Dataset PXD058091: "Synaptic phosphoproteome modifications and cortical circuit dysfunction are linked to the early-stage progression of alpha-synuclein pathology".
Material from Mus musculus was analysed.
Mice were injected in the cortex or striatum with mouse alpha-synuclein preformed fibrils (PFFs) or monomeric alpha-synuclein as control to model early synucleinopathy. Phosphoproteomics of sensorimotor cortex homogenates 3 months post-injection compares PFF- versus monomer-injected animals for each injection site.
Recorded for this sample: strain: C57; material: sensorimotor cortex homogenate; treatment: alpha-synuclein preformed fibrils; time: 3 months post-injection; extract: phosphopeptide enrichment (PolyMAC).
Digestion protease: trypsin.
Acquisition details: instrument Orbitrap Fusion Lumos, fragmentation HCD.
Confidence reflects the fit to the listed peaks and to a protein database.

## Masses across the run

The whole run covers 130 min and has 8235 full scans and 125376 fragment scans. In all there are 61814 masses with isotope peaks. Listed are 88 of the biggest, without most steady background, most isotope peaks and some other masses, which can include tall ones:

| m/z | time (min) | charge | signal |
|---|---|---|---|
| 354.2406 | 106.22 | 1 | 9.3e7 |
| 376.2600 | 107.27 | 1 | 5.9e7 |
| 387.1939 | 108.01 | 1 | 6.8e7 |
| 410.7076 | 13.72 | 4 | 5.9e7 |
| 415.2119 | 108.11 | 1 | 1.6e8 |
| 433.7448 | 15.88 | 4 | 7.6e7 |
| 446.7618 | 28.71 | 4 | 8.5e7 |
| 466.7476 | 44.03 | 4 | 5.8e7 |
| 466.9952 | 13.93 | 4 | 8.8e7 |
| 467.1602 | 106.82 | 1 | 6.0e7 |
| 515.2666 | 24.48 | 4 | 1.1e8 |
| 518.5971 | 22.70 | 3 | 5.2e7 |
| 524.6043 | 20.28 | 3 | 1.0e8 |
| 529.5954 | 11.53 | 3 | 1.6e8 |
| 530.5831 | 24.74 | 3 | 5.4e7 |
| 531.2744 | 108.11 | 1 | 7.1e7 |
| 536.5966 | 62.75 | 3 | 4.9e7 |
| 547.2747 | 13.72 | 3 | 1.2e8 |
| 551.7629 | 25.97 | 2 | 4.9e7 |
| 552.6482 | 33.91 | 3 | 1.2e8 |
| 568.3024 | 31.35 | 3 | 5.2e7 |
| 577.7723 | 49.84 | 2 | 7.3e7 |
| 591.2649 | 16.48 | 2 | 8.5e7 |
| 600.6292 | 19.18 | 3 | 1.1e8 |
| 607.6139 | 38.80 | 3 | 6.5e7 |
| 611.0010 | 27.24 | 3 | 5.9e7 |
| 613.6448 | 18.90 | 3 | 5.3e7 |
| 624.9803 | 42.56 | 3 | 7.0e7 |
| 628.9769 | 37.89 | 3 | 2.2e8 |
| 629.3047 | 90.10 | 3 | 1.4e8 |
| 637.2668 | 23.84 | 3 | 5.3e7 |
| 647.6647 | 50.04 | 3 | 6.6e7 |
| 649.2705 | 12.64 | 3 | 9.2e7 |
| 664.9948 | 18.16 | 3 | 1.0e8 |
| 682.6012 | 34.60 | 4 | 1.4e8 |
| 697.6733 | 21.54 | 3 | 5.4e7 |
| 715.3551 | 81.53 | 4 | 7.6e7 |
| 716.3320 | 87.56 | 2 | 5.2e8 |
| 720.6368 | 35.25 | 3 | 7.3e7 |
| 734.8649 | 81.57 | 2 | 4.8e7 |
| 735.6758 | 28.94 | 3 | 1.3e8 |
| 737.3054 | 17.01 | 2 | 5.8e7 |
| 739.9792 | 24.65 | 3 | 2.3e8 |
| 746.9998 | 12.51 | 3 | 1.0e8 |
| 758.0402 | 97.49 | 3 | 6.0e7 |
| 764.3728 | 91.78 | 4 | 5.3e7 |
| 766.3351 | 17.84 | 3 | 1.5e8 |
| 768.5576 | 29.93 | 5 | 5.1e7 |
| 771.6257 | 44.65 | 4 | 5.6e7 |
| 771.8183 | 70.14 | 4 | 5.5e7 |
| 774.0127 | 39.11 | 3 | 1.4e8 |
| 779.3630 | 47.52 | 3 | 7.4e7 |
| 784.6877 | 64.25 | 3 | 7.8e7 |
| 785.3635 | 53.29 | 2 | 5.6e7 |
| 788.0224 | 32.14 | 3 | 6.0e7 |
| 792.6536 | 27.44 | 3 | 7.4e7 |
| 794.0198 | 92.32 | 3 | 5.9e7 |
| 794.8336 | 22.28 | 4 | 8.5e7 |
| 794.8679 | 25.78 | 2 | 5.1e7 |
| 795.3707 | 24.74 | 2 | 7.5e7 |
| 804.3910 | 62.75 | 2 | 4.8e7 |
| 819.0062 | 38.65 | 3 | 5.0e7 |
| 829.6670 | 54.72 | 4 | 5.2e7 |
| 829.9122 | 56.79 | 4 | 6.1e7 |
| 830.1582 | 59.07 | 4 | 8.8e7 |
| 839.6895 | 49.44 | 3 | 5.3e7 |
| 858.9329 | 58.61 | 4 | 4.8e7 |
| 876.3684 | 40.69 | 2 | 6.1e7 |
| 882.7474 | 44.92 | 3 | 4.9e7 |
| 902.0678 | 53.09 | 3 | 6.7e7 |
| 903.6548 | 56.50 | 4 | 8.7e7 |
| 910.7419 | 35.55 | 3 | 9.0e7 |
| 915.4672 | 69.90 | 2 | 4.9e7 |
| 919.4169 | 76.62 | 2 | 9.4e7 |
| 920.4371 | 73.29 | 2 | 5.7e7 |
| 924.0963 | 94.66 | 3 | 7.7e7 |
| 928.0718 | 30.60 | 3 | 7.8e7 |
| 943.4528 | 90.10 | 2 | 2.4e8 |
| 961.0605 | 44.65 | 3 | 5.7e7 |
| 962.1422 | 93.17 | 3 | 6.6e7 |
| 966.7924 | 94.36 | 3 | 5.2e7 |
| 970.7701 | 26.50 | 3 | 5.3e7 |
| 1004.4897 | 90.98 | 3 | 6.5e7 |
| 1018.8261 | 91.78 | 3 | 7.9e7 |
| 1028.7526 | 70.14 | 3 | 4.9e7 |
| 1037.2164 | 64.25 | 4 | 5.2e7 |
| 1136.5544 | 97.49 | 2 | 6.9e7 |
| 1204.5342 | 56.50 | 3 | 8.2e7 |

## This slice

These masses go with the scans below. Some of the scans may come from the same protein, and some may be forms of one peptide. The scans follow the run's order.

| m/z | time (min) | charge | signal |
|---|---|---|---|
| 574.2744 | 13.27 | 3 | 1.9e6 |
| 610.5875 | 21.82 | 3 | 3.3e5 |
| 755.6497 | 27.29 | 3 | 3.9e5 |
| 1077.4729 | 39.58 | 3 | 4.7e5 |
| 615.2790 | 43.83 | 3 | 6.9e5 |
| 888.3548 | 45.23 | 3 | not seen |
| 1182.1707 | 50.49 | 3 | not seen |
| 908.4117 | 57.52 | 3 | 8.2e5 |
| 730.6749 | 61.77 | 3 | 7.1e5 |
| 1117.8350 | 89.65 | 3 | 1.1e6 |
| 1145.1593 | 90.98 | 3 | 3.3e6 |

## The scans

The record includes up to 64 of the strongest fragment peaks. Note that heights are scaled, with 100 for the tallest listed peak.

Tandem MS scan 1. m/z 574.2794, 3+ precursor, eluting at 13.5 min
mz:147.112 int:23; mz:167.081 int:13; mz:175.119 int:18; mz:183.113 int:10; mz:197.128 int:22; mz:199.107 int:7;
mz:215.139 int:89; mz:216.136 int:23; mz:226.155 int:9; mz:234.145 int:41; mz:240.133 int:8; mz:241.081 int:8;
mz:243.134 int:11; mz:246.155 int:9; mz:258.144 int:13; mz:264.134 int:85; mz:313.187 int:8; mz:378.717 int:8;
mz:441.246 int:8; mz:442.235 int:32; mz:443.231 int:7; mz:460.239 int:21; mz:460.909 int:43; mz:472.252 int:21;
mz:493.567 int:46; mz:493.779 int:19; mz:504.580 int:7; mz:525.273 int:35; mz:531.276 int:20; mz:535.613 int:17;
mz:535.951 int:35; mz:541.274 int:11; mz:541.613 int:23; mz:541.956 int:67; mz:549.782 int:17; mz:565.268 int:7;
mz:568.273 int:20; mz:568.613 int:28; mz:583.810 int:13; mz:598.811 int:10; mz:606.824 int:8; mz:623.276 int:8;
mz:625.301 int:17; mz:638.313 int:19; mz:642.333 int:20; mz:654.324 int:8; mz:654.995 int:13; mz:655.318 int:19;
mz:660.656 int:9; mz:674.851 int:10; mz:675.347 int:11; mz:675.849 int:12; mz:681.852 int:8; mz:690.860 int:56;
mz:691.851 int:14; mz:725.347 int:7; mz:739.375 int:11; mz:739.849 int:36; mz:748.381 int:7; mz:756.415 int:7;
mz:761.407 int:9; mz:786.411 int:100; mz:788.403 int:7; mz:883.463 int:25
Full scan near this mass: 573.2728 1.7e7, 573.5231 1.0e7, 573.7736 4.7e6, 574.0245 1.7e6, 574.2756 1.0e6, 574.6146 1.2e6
Peak assignments: 147.112 y1 +K | 234.145 y2 +S | 460.239 y4 +PE | 531.276 y5 +A | 378.717 y7++ +PK | 739.849 y13++ | 493.567 y13+++ | 243.134 b2 +EL | 216.136 y2-H2O | 598.811 y11-H3PO4++ | 642.333 y12-H3PO4++ | 690.860 y13-H3PO4++ | 215.139 a2 | 541.613 precursor-H3PO4+++ | 568.273 precursor-H2O+++ | 313.187 internal-PSK | 441.246 internal-PSKQ | 568.613 precursor-H2O+++ isotope
Sequence: ELPSKQDS(ph)PKAPESK
Certainty: 95%
Not ruled out: none close
Protein: Protein piccolo (Pclo, Q9QYX7)

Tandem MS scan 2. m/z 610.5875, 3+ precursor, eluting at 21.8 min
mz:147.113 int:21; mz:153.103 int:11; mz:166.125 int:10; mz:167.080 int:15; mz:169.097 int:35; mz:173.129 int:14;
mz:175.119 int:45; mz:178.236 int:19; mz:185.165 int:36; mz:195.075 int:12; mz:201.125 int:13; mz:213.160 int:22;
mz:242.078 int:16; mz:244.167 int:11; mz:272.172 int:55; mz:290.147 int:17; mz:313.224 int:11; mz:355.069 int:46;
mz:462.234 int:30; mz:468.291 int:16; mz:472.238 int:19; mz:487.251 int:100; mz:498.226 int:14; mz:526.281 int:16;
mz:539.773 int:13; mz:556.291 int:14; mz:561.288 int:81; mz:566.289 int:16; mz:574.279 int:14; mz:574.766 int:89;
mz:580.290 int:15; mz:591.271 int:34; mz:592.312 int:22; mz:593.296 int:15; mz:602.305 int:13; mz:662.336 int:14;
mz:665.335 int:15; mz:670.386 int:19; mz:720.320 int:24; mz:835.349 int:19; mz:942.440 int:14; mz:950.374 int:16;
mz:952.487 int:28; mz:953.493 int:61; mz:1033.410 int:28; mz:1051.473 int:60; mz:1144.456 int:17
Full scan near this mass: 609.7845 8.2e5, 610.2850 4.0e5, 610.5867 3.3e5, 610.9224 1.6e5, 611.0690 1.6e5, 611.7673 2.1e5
Peak assignments: 175.119 y1 +R | 290.147 y2 +D | 462.234 y4 +TA | 591.271 y5 +E | 720.320 y6 +E | 835.349 y7 +D | 950.374 y8 +D | 213.160 b2 +IV | 472.238 b5 +DSG | 1033.410 y9-H3PO4 | 185.165 a2
Sequence: IVDSGVQT(ph)DDEETADR
Certainty: 95%
Not ruled out: none close
Protein: Protein piccolo (Pclo, Q9QYX7)

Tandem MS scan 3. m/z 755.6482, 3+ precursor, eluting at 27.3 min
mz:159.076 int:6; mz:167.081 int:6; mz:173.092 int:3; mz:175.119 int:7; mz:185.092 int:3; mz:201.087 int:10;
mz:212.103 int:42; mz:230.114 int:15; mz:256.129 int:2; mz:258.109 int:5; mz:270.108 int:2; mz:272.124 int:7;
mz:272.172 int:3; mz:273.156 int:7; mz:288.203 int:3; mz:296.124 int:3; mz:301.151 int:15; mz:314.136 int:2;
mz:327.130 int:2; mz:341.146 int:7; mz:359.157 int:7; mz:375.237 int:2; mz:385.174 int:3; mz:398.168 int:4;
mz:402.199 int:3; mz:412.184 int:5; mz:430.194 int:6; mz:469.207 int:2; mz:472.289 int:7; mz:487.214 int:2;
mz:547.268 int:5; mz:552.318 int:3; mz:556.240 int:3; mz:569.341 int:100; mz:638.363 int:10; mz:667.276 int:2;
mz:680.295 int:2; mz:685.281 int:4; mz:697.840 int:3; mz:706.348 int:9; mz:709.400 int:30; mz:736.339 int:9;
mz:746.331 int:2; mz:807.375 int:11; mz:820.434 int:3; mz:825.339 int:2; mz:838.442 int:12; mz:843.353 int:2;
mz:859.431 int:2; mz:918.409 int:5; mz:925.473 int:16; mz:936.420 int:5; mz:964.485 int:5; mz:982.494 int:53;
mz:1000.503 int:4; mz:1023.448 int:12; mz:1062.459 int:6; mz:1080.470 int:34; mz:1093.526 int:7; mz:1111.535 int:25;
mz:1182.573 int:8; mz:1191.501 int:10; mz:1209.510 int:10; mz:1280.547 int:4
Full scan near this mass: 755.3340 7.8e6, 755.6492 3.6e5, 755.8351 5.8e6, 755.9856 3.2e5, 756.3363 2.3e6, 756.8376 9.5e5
Peak assignments: 175.119 y1 +R | 859.431 y8 | 680.295 b6 | 1023.448 b9 +VED
Sequence: RASYDSVEDSS(ph)ESENSPVAR
Certainty: 20%
Not ruled out: RASYDSVEDSSESENS(ph)PVAR (confidence 20%); RASYDSVEDS(ph)SESENSPVAR (confidence 15%)
Protein: Protein piccolo (Pclo, Q9QYX7), if the peptide is right

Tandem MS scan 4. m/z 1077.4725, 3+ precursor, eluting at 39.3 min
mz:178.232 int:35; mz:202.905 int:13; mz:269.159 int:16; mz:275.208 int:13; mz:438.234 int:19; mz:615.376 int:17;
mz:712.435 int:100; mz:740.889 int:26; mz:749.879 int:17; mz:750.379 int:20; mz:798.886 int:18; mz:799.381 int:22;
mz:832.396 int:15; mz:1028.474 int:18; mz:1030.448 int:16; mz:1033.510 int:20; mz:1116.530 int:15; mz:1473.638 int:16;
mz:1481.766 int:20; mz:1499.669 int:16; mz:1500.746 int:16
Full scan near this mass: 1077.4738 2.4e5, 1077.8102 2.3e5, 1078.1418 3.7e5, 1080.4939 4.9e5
Peak assignments: 275.208 y2 +KK | 615.376 y5 +PKD | 712.435 y6 +P | 1499.669 y13 | 798.886 y14++ +P | 1033.510 y9-H2O | 749.879 y14-H3PO4++ | 438.234 internal-PPKD | 750.379 y14-H3PO4++ isotope | 799.381 y14++ isotope
Sequence: GGSLGC(cam)QTETDPDTQSPPYMGATS(ph)PPKDKK
Certainty: 50%
Not ruled out: none close
Protein: Protein piccolo (Pclo, Q9QYX7), if the peptide is right

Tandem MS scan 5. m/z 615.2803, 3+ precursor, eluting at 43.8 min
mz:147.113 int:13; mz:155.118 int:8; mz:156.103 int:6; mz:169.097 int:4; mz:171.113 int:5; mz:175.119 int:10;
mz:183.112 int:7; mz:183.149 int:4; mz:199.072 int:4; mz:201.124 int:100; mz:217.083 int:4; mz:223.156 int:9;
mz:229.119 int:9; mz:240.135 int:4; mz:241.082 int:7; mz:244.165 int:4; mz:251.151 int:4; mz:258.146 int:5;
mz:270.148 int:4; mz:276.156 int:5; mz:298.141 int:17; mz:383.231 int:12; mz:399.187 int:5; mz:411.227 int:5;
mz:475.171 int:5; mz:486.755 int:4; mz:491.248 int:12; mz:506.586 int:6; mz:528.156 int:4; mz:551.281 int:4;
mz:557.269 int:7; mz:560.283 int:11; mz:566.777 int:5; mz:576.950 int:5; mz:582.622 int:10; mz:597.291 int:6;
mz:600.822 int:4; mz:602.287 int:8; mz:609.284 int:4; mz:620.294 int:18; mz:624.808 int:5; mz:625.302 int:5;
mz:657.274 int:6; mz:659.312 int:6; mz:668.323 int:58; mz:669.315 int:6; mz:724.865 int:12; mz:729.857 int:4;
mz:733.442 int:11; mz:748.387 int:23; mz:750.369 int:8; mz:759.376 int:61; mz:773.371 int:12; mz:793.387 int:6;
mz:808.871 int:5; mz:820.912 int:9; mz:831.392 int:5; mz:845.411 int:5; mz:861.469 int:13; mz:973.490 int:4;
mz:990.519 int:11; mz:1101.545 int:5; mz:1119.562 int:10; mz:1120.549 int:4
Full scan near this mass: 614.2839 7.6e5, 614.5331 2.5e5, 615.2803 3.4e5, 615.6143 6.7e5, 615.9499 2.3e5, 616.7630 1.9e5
Peak assignments: 147.113 y1 +K | 276.156 y2 +E | 491.248 y4 +SQ | 620.294 y5 +E | 748.387 y6 +K | 861.469 y7 +I | 990.519 y8 +E | 1119.562 y9 +E | 560.283 y9++ | 624.808 y10++ +E | 668.323 y11++ +S | 724.865 y12++ +I | 229.119 b2 +DI | 258.146 y2-H2O | 602.287 y5-H2O | 973.490 y8-NH3 | 486.755 y8-H2O++ | 1101.545 y9-H2O | 551.281 y9-H2O++ | 659.312 y11-H2O++ | 759.376 y13-H3PO4++ | 298.141 b3-H3PO4 | 411.227 b4-H3PO4 | 201.124 a2 | 582.622 precursor-H3PO4+++ | 609.284 precursor-H2O+++ | 199.072 internal-SE-H2O | 217.083 internal-SE | 475.171 internal-SEEE
Sequence: DIS(ph)ISEEEIKESQEK
Certainty: 98%
Not ruled out: none close
Protein: Protein piccolo (Pclo, Q9QYX7)

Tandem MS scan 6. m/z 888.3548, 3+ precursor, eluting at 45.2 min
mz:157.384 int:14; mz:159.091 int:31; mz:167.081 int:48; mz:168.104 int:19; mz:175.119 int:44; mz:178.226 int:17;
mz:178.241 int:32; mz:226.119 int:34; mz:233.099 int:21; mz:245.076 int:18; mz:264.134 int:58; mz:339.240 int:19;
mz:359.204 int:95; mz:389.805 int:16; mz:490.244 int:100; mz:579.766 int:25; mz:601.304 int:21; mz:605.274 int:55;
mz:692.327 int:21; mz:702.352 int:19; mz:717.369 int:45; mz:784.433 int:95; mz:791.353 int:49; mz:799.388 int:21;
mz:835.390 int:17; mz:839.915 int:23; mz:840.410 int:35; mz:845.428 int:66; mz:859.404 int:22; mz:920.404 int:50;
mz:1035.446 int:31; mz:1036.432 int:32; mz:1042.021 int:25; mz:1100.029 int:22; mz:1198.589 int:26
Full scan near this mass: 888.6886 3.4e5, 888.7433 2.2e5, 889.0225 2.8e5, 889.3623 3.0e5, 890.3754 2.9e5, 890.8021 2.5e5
Peak assignments: 175.119 y1 +R | 359.204 y3 +PS | 490.244 y4 +M | 605.274 y5 +D | 791.353 y6 +W | 920.404 y7 +E | 717.369 b7 | 845.428 b8 +Q | 579.766 b11-H3PO4++ | 245.076 internal-DE | 159.091 imm. W
Sequence: KSVDTSVQT(ph)DDEDQDEWDMPSR
Certainty: 70%
Not ruled out: KSVDTS(ph)VQTDDEDQDEWDMPSR (confidence 10%); KS(ph)VDTSVQTDDEDQDEWDMPSR (confidence 10%)
Protein: Protein piccolo (Pclo, Q9QYX7)

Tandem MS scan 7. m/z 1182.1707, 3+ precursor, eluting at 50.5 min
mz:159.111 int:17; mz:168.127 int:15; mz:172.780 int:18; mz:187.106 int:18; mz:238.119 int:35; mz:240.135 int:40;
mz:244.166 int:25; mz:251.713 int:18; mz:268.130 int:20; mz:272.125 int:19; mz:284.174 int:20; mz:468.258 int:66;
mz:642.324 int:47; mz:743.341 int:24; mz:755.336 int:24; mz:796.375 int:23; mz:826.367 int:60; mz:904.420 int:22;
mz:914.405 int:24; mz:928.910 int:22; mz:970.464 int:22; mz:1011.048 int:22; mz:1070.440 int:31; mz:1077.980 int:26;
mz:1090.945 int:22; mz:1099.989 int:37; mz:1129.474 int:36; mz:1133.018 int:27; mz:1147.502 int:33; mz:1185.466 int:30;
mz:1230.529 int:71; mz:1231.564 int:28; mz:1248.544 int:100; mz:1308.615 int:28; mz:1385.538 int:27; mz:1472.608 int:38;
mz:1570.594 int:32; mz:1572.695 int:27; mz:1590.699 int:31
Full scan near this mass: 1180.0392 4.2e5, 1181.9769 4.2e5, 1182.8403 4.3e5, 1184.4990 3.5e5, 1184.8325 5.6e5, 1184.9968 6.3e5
Peak assignments: 284.174 y2 +HK | 468.258 y4 +PS | 642.324 y6 +SS | 1570.594 y14 | 755.336 b8 | 826.367 b9 +A | 1147.502 b12 +SSF | 1248.544 b13 +T | 1590.699 b17 | 1070.440 y10-H3PO4 | 1185.466 y11-H3PO4 | 1472.608 y14-H3PO4 | 928.910 y18-H3PO4++ | 1099.989 y22-H3PO4++ | 1129.474 b12-H2O | 1230.529 b13-H2O | 743.341 b16-H2O++ | 1572.695 b17-H2O | 272.125 internal-SSP
Sequence: GEGSSSLHASSFTPGTSPTSVSSLDEDS(ph)DSSPSHK
Certainty: 70%
Not ruled out: GEGSSSLHASSFTPGTSPTSVSSLDEDSDSS(ph)PSHK (confidence 15%)
Protein: Protein piccolo (Pclo, Q9QYX7)

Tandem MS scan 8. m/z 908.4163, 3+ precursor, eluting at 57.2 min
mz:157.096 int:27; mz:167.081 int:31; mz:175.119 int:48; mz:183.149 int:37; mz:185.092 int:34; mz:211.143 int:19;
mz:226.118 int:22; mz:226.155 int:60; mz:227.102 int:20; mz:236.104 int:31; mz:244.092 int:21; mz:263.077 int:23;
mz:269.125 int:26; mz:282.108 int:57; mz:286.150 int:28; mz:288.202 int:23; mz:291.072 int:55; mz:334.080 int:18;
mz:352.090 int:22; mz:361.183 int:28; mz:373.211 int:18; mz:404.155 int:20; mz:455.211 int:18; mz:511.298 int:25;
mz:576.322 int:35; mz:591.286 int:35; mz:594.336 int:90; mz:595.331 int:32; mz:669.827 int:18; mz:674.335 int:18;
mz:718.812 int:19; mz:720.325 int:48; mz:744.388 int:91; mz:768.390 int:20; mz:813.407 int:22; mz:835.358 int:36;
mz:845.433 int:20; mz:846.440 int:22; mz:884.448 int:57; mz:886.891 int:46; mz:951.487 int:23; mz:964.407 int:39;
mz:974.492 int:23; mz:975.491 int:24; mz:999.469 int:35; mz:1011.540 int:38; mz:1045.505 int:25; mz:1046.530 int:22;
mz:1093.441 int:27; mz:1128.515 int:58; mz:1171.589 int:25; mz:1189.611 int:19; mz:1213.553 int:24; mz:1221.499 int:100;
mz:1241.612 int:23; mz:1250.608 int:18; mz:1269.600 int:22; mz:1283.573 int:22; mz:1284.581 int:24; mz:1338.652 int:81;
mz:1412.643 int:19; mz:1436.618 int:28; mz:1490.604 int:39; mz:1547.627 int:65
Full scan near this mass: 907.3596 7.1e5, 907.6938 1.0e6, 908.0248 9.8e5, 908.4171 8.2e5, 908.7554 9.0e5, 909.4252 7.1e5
Peak assignments: 175.119 y1 +R | 288.202 y2 +L | 744.388 y6 | 1436.618 y12 | 718.812 y12++ | 286.150 b2 +ER | 511.298 b4 +PK | 813.407 y7-H3PO4 | 884.448 y8-H3PO4 | 964.407 y8-H2O | 999.469 y9-H3PO4 | 1128.515 y10-H3PO4 | 1241.612 y11-H3PO4 | 1338.652 y12-H3PO4 | 669.827 y12-H3PO4++ | 269.125 b2-NH3 | 594.336 b5-H3PO4 | 1269.600 b11-H2O | 455.211 internal-PIED
Sequence: ERPKT(ph)PPSNLSPIEDAS(ph)PTEELR
Certainty: 55%
Not ruled out: ERPKTPPSNLS(ph)PIEDAS(ph)PTEELR (confidence 30%); ERPKTPPS(ph)NLSPIEDAS(ph)PTEELR (confidence 10%)
Protein: Protein piccolo (Pclo, Q9QYX7)

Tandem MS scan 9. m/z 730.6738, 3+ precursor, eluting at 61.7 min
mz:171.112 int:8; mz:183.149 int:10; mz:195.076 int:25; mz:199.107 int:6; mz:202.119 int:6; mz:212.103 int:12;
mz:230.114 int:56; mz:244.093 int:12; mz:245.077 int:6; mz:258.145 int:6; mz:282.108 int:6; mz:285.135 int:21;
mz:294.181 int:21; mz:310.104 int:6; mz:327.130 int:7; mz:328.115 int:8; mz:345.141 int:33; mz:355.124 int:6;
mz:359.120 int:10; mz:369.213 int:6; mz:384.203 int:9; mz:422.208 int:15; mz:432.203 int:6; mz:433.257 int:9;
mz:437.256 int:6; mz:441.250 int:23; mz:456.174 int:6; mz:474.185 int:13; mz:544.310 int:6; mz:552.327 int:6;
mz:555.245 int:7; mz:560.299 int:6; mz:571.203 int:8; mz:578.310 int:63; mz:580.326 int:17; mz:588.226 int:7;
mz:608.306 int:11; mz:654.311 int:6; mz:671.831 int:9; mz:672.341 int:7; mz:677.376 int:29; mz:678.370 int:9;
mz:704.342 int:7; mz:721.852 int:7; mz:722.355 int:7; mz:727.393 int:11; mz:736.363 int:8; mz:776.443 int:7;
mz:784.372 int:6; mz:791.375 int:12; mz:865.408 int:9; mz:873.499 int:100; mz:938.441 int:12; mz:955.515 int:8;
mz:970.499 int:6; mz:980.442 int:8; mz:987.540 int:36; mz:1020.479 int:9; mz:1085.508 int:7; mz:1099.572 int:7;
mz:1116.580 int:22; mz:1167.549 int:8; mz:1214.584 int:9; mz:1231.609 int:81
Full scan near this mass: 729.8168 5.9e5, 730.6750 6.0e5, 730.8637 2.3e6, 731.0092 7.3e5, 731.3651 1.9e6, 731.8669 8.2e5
Peak assignments: 422.208 y3 +M(ox)QK | 608.306 y5 +SV | 736.363 y6 +Q | 865.408 y7 +E | 980.442 y8 +D | 258.145 y2-NH3 | 544.310 y5-CH4SO | 294.181 b3-H2O | 183.149 a2
Sequence: LPTAVSLYS(ph)PTDEQSVM(ox)QK
Certainty: 55%
Not ruled out: LPTAVSLY(ph)SPTDEQSVM(ox)QK (confidence 15%); LPTAVS(ph)LYSPTDEQSVM(ox)QK (confidence 10%)
Protein: Protein piccolo (Pclo, Q9QYX7), if the peptide is right

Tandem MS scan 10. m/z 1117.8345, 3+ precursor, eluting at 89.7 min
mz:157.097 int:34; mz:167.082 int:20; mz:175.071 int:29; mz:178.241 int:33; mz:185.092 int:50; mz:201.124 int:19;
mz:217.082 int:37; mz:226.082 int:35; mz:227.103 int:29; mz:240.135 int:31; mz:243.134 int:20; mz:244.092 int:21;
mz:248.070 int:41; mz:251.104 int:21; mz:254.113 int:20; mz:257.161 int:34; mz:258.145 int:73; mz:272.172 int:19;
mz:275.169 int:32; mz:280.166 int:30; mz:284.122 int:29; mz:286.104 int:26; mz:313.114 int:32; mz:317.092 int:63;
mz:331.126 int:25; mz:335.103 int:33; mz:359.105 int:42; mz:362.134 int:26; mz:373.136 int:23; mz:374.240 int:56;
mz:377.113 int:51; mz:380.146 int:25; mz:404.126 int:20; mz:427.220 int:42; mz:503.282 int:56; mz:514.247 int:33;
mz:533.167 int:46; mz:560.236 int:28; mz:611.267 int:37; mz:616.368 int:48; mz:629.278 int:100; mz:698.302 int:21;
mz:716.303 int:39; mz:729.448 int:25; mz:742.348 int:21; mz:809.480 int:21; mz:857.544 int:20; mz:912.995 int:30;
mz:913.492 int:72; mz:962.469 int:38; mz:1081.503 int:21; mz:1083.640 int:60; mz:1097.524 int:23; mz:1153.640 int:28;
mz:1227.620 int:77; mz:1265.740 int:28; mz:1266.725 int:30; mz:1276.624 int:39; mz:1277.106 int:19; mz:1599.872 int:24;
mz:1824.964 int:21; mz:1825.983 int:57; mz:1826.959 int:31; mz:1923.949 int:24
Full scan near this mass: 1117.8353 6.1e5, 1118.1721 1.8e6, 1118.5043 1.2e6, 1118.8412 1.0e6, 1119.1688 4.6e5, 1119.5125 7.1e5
Peak assignments: 275.169 y2 +QK | 374.240 y3 +V | 503.282 y4 +E | 616.368 y5 +I | 729.448 y6 +I | 857.544 y7 +K | 1083.640 y9 +PE | 175.071 b2 +SS | 335.103 b3 +C(cam) | 257.161 y2-H2O | 258.145 y2-NH3 | 1265.740 y11-H3PO4 | 1824.964 y16-H3PO4 | 912.995 y16-H3PO4++ | 317.092 b3-H2O | 404.126 b4-H2O | 533.167 b5-H2O | 284.122 internal-PEG | 359.105 internal-C(cam)SE-H2O | 362.134 internal-SEY-H2O | 377.113 internal-C(cam)SE | 380.146 internal-SEY | 427.220 internal-PSIE | 514.247 internal-PSIES | 560.236 internal-PEGFE | 629.278 internal-PSIESD
Sequence: SSC(cam)SEYSPSIESDPEGFEIS(ph)PEKIIEVQK
Certainty: 90%
Not ruled out: none close
Protein: Protein piccolo (Pclo, Q9QYX7)

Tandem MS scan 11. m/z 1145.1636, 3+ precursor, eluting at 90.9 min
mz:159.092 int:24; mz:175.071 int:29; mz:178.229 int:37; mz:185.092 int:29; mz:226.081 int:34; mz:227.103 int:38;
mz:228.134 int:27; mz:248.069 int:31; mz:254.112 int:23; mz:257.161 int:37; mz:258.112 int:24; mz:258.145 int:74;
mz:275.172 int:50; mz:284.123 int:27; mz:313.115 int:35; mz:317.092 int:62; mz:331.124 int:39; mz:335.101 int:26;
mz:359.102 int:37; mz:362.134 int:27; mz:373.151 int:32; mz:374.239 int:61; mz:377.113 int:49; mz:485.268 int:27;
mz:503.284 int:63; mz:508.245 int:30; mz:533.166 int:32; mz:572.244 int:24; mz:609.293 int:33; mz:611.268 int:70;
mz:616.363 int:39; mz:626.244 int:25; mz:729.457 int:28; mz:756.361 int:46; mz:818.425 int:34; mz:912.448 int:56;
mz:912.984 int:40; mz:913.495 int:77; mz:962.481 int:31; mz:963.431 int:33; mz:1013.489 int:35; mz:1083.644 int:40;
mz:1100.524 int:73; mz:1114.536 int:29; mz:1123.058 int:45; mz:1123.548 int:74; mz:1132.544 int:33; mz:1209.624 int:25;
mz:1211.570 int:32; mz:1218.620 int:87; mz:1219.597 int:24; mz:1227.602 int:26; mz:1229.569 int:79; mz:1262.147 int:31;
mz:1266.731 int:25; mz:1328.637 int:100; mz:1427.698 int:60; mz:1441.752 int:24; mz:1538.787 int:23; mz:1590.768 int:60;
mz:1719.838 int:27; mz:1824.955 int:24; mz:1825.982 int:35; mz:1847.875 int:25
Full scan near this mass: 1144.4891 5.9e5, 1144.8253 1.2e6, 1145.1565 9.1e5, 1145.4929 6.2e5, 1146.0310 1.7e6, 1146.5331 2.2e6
Peak assignments: 275.172 y2 +QK | 374.239 y3 +V | 503.284 y4 +E | 616.363 y5 +I | 729.457 y6 +I | 1083.644 y9 +PEK | 175.071 b2 +SS | 335.101 b3 +C(cam) | 257.161 y2-H2O | 258.145 y2-NH3 | 485.268 y4-H2O | 1824.955 y16-H3PO4 | 912.984 y16-H3PO4++ | 317.092 b3-H2O | 533.166 b5-H2O | 284.123 internal-PEG | 359.102 internal-C(cam)SE-H2O | 377.113 internal-C(cam)SE
Sequence: SSC(cam)SEYSPSIES(ph)DPEGFEIS(ph)PEKIIEVQK selected as M+2
Certainty: 60%
Not ruled out: SSC(cam)SEYS(ph)PSIESDPEGFEIS(ph)PEKIIEVQK selected as M+2 (confidence 15%); SSC(cam)SEY(ph)SPSIESDPEGFEIS(ph)PEKIIEVQK selected as M+2 (confidence 5%)
Protein: Protein piccolo (Pclo, Q9QYX7), if the peptide is right

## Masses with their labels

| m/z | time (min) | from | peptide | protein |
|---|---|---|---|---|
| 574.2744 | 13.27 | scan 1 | ELPSKQDS(ph)PKAPESK | Pclo |
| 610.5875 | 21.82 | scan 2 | IVDSGVQT(ph)DDEETADR | Pclo |
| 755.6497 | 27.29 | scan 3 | RASYDSVEDSS(ph)ESENSPVAR (only a guess) | Pclo, if the peptide is right |
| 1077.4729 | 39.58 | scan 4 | GGSLGC(cam)QTETDPDTQSPPYMGATS(ph)PPKDKK (only a guess) | Pclo, if the peptide is right |
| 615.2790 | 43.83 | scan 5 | DIS(ph)ISEEEIKESQEK | Pclo |
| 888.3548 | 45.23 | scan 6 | KSVDTSVQT(ph)DDEDQDEWDMPSR (site uncertain) | Pclo |
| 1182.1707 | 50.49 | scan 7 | GEGSSSLHASSFTPGTSPTSVSSLDEDS(ph)DSSPSHK (site uncertain) | Pclo |
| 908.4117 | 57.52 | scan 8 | ERPKT(ph)PPSNLSPIEDAS(ph)PTEELR (site uncertain) | Pclo |
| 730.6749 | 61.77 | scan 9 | LPTAVSLYS(ph)PTDEQSVM(ox)QK (uncertain) | Pclo, if the peptide is right |
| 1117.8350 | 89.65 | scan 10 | SSC(cam)SEYSPSIESDPEGFEIS(ph)PEKIIEVQK | Pclo |
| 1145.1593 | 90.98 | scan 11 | SSC(cam)SEYSPSIES(ph)DPEGFEIS(ph)PEKIIEVQK selected as M+2 (uncertain) | Pclo, if the peptide is right |

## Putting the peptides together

- Scans 1, 2, 5, 6, 7, 8 and 10: 7 peptides of Protein piccolo (Pclo, Q9QYX7). These scans cover residues 629-643, 1396-1410, 1649-1683, 1756-1778, 1789-1817, 3369-3384 and 3395-3416 of its 5068 residues. Scans 3, 4, 9 and 11 may belong here too.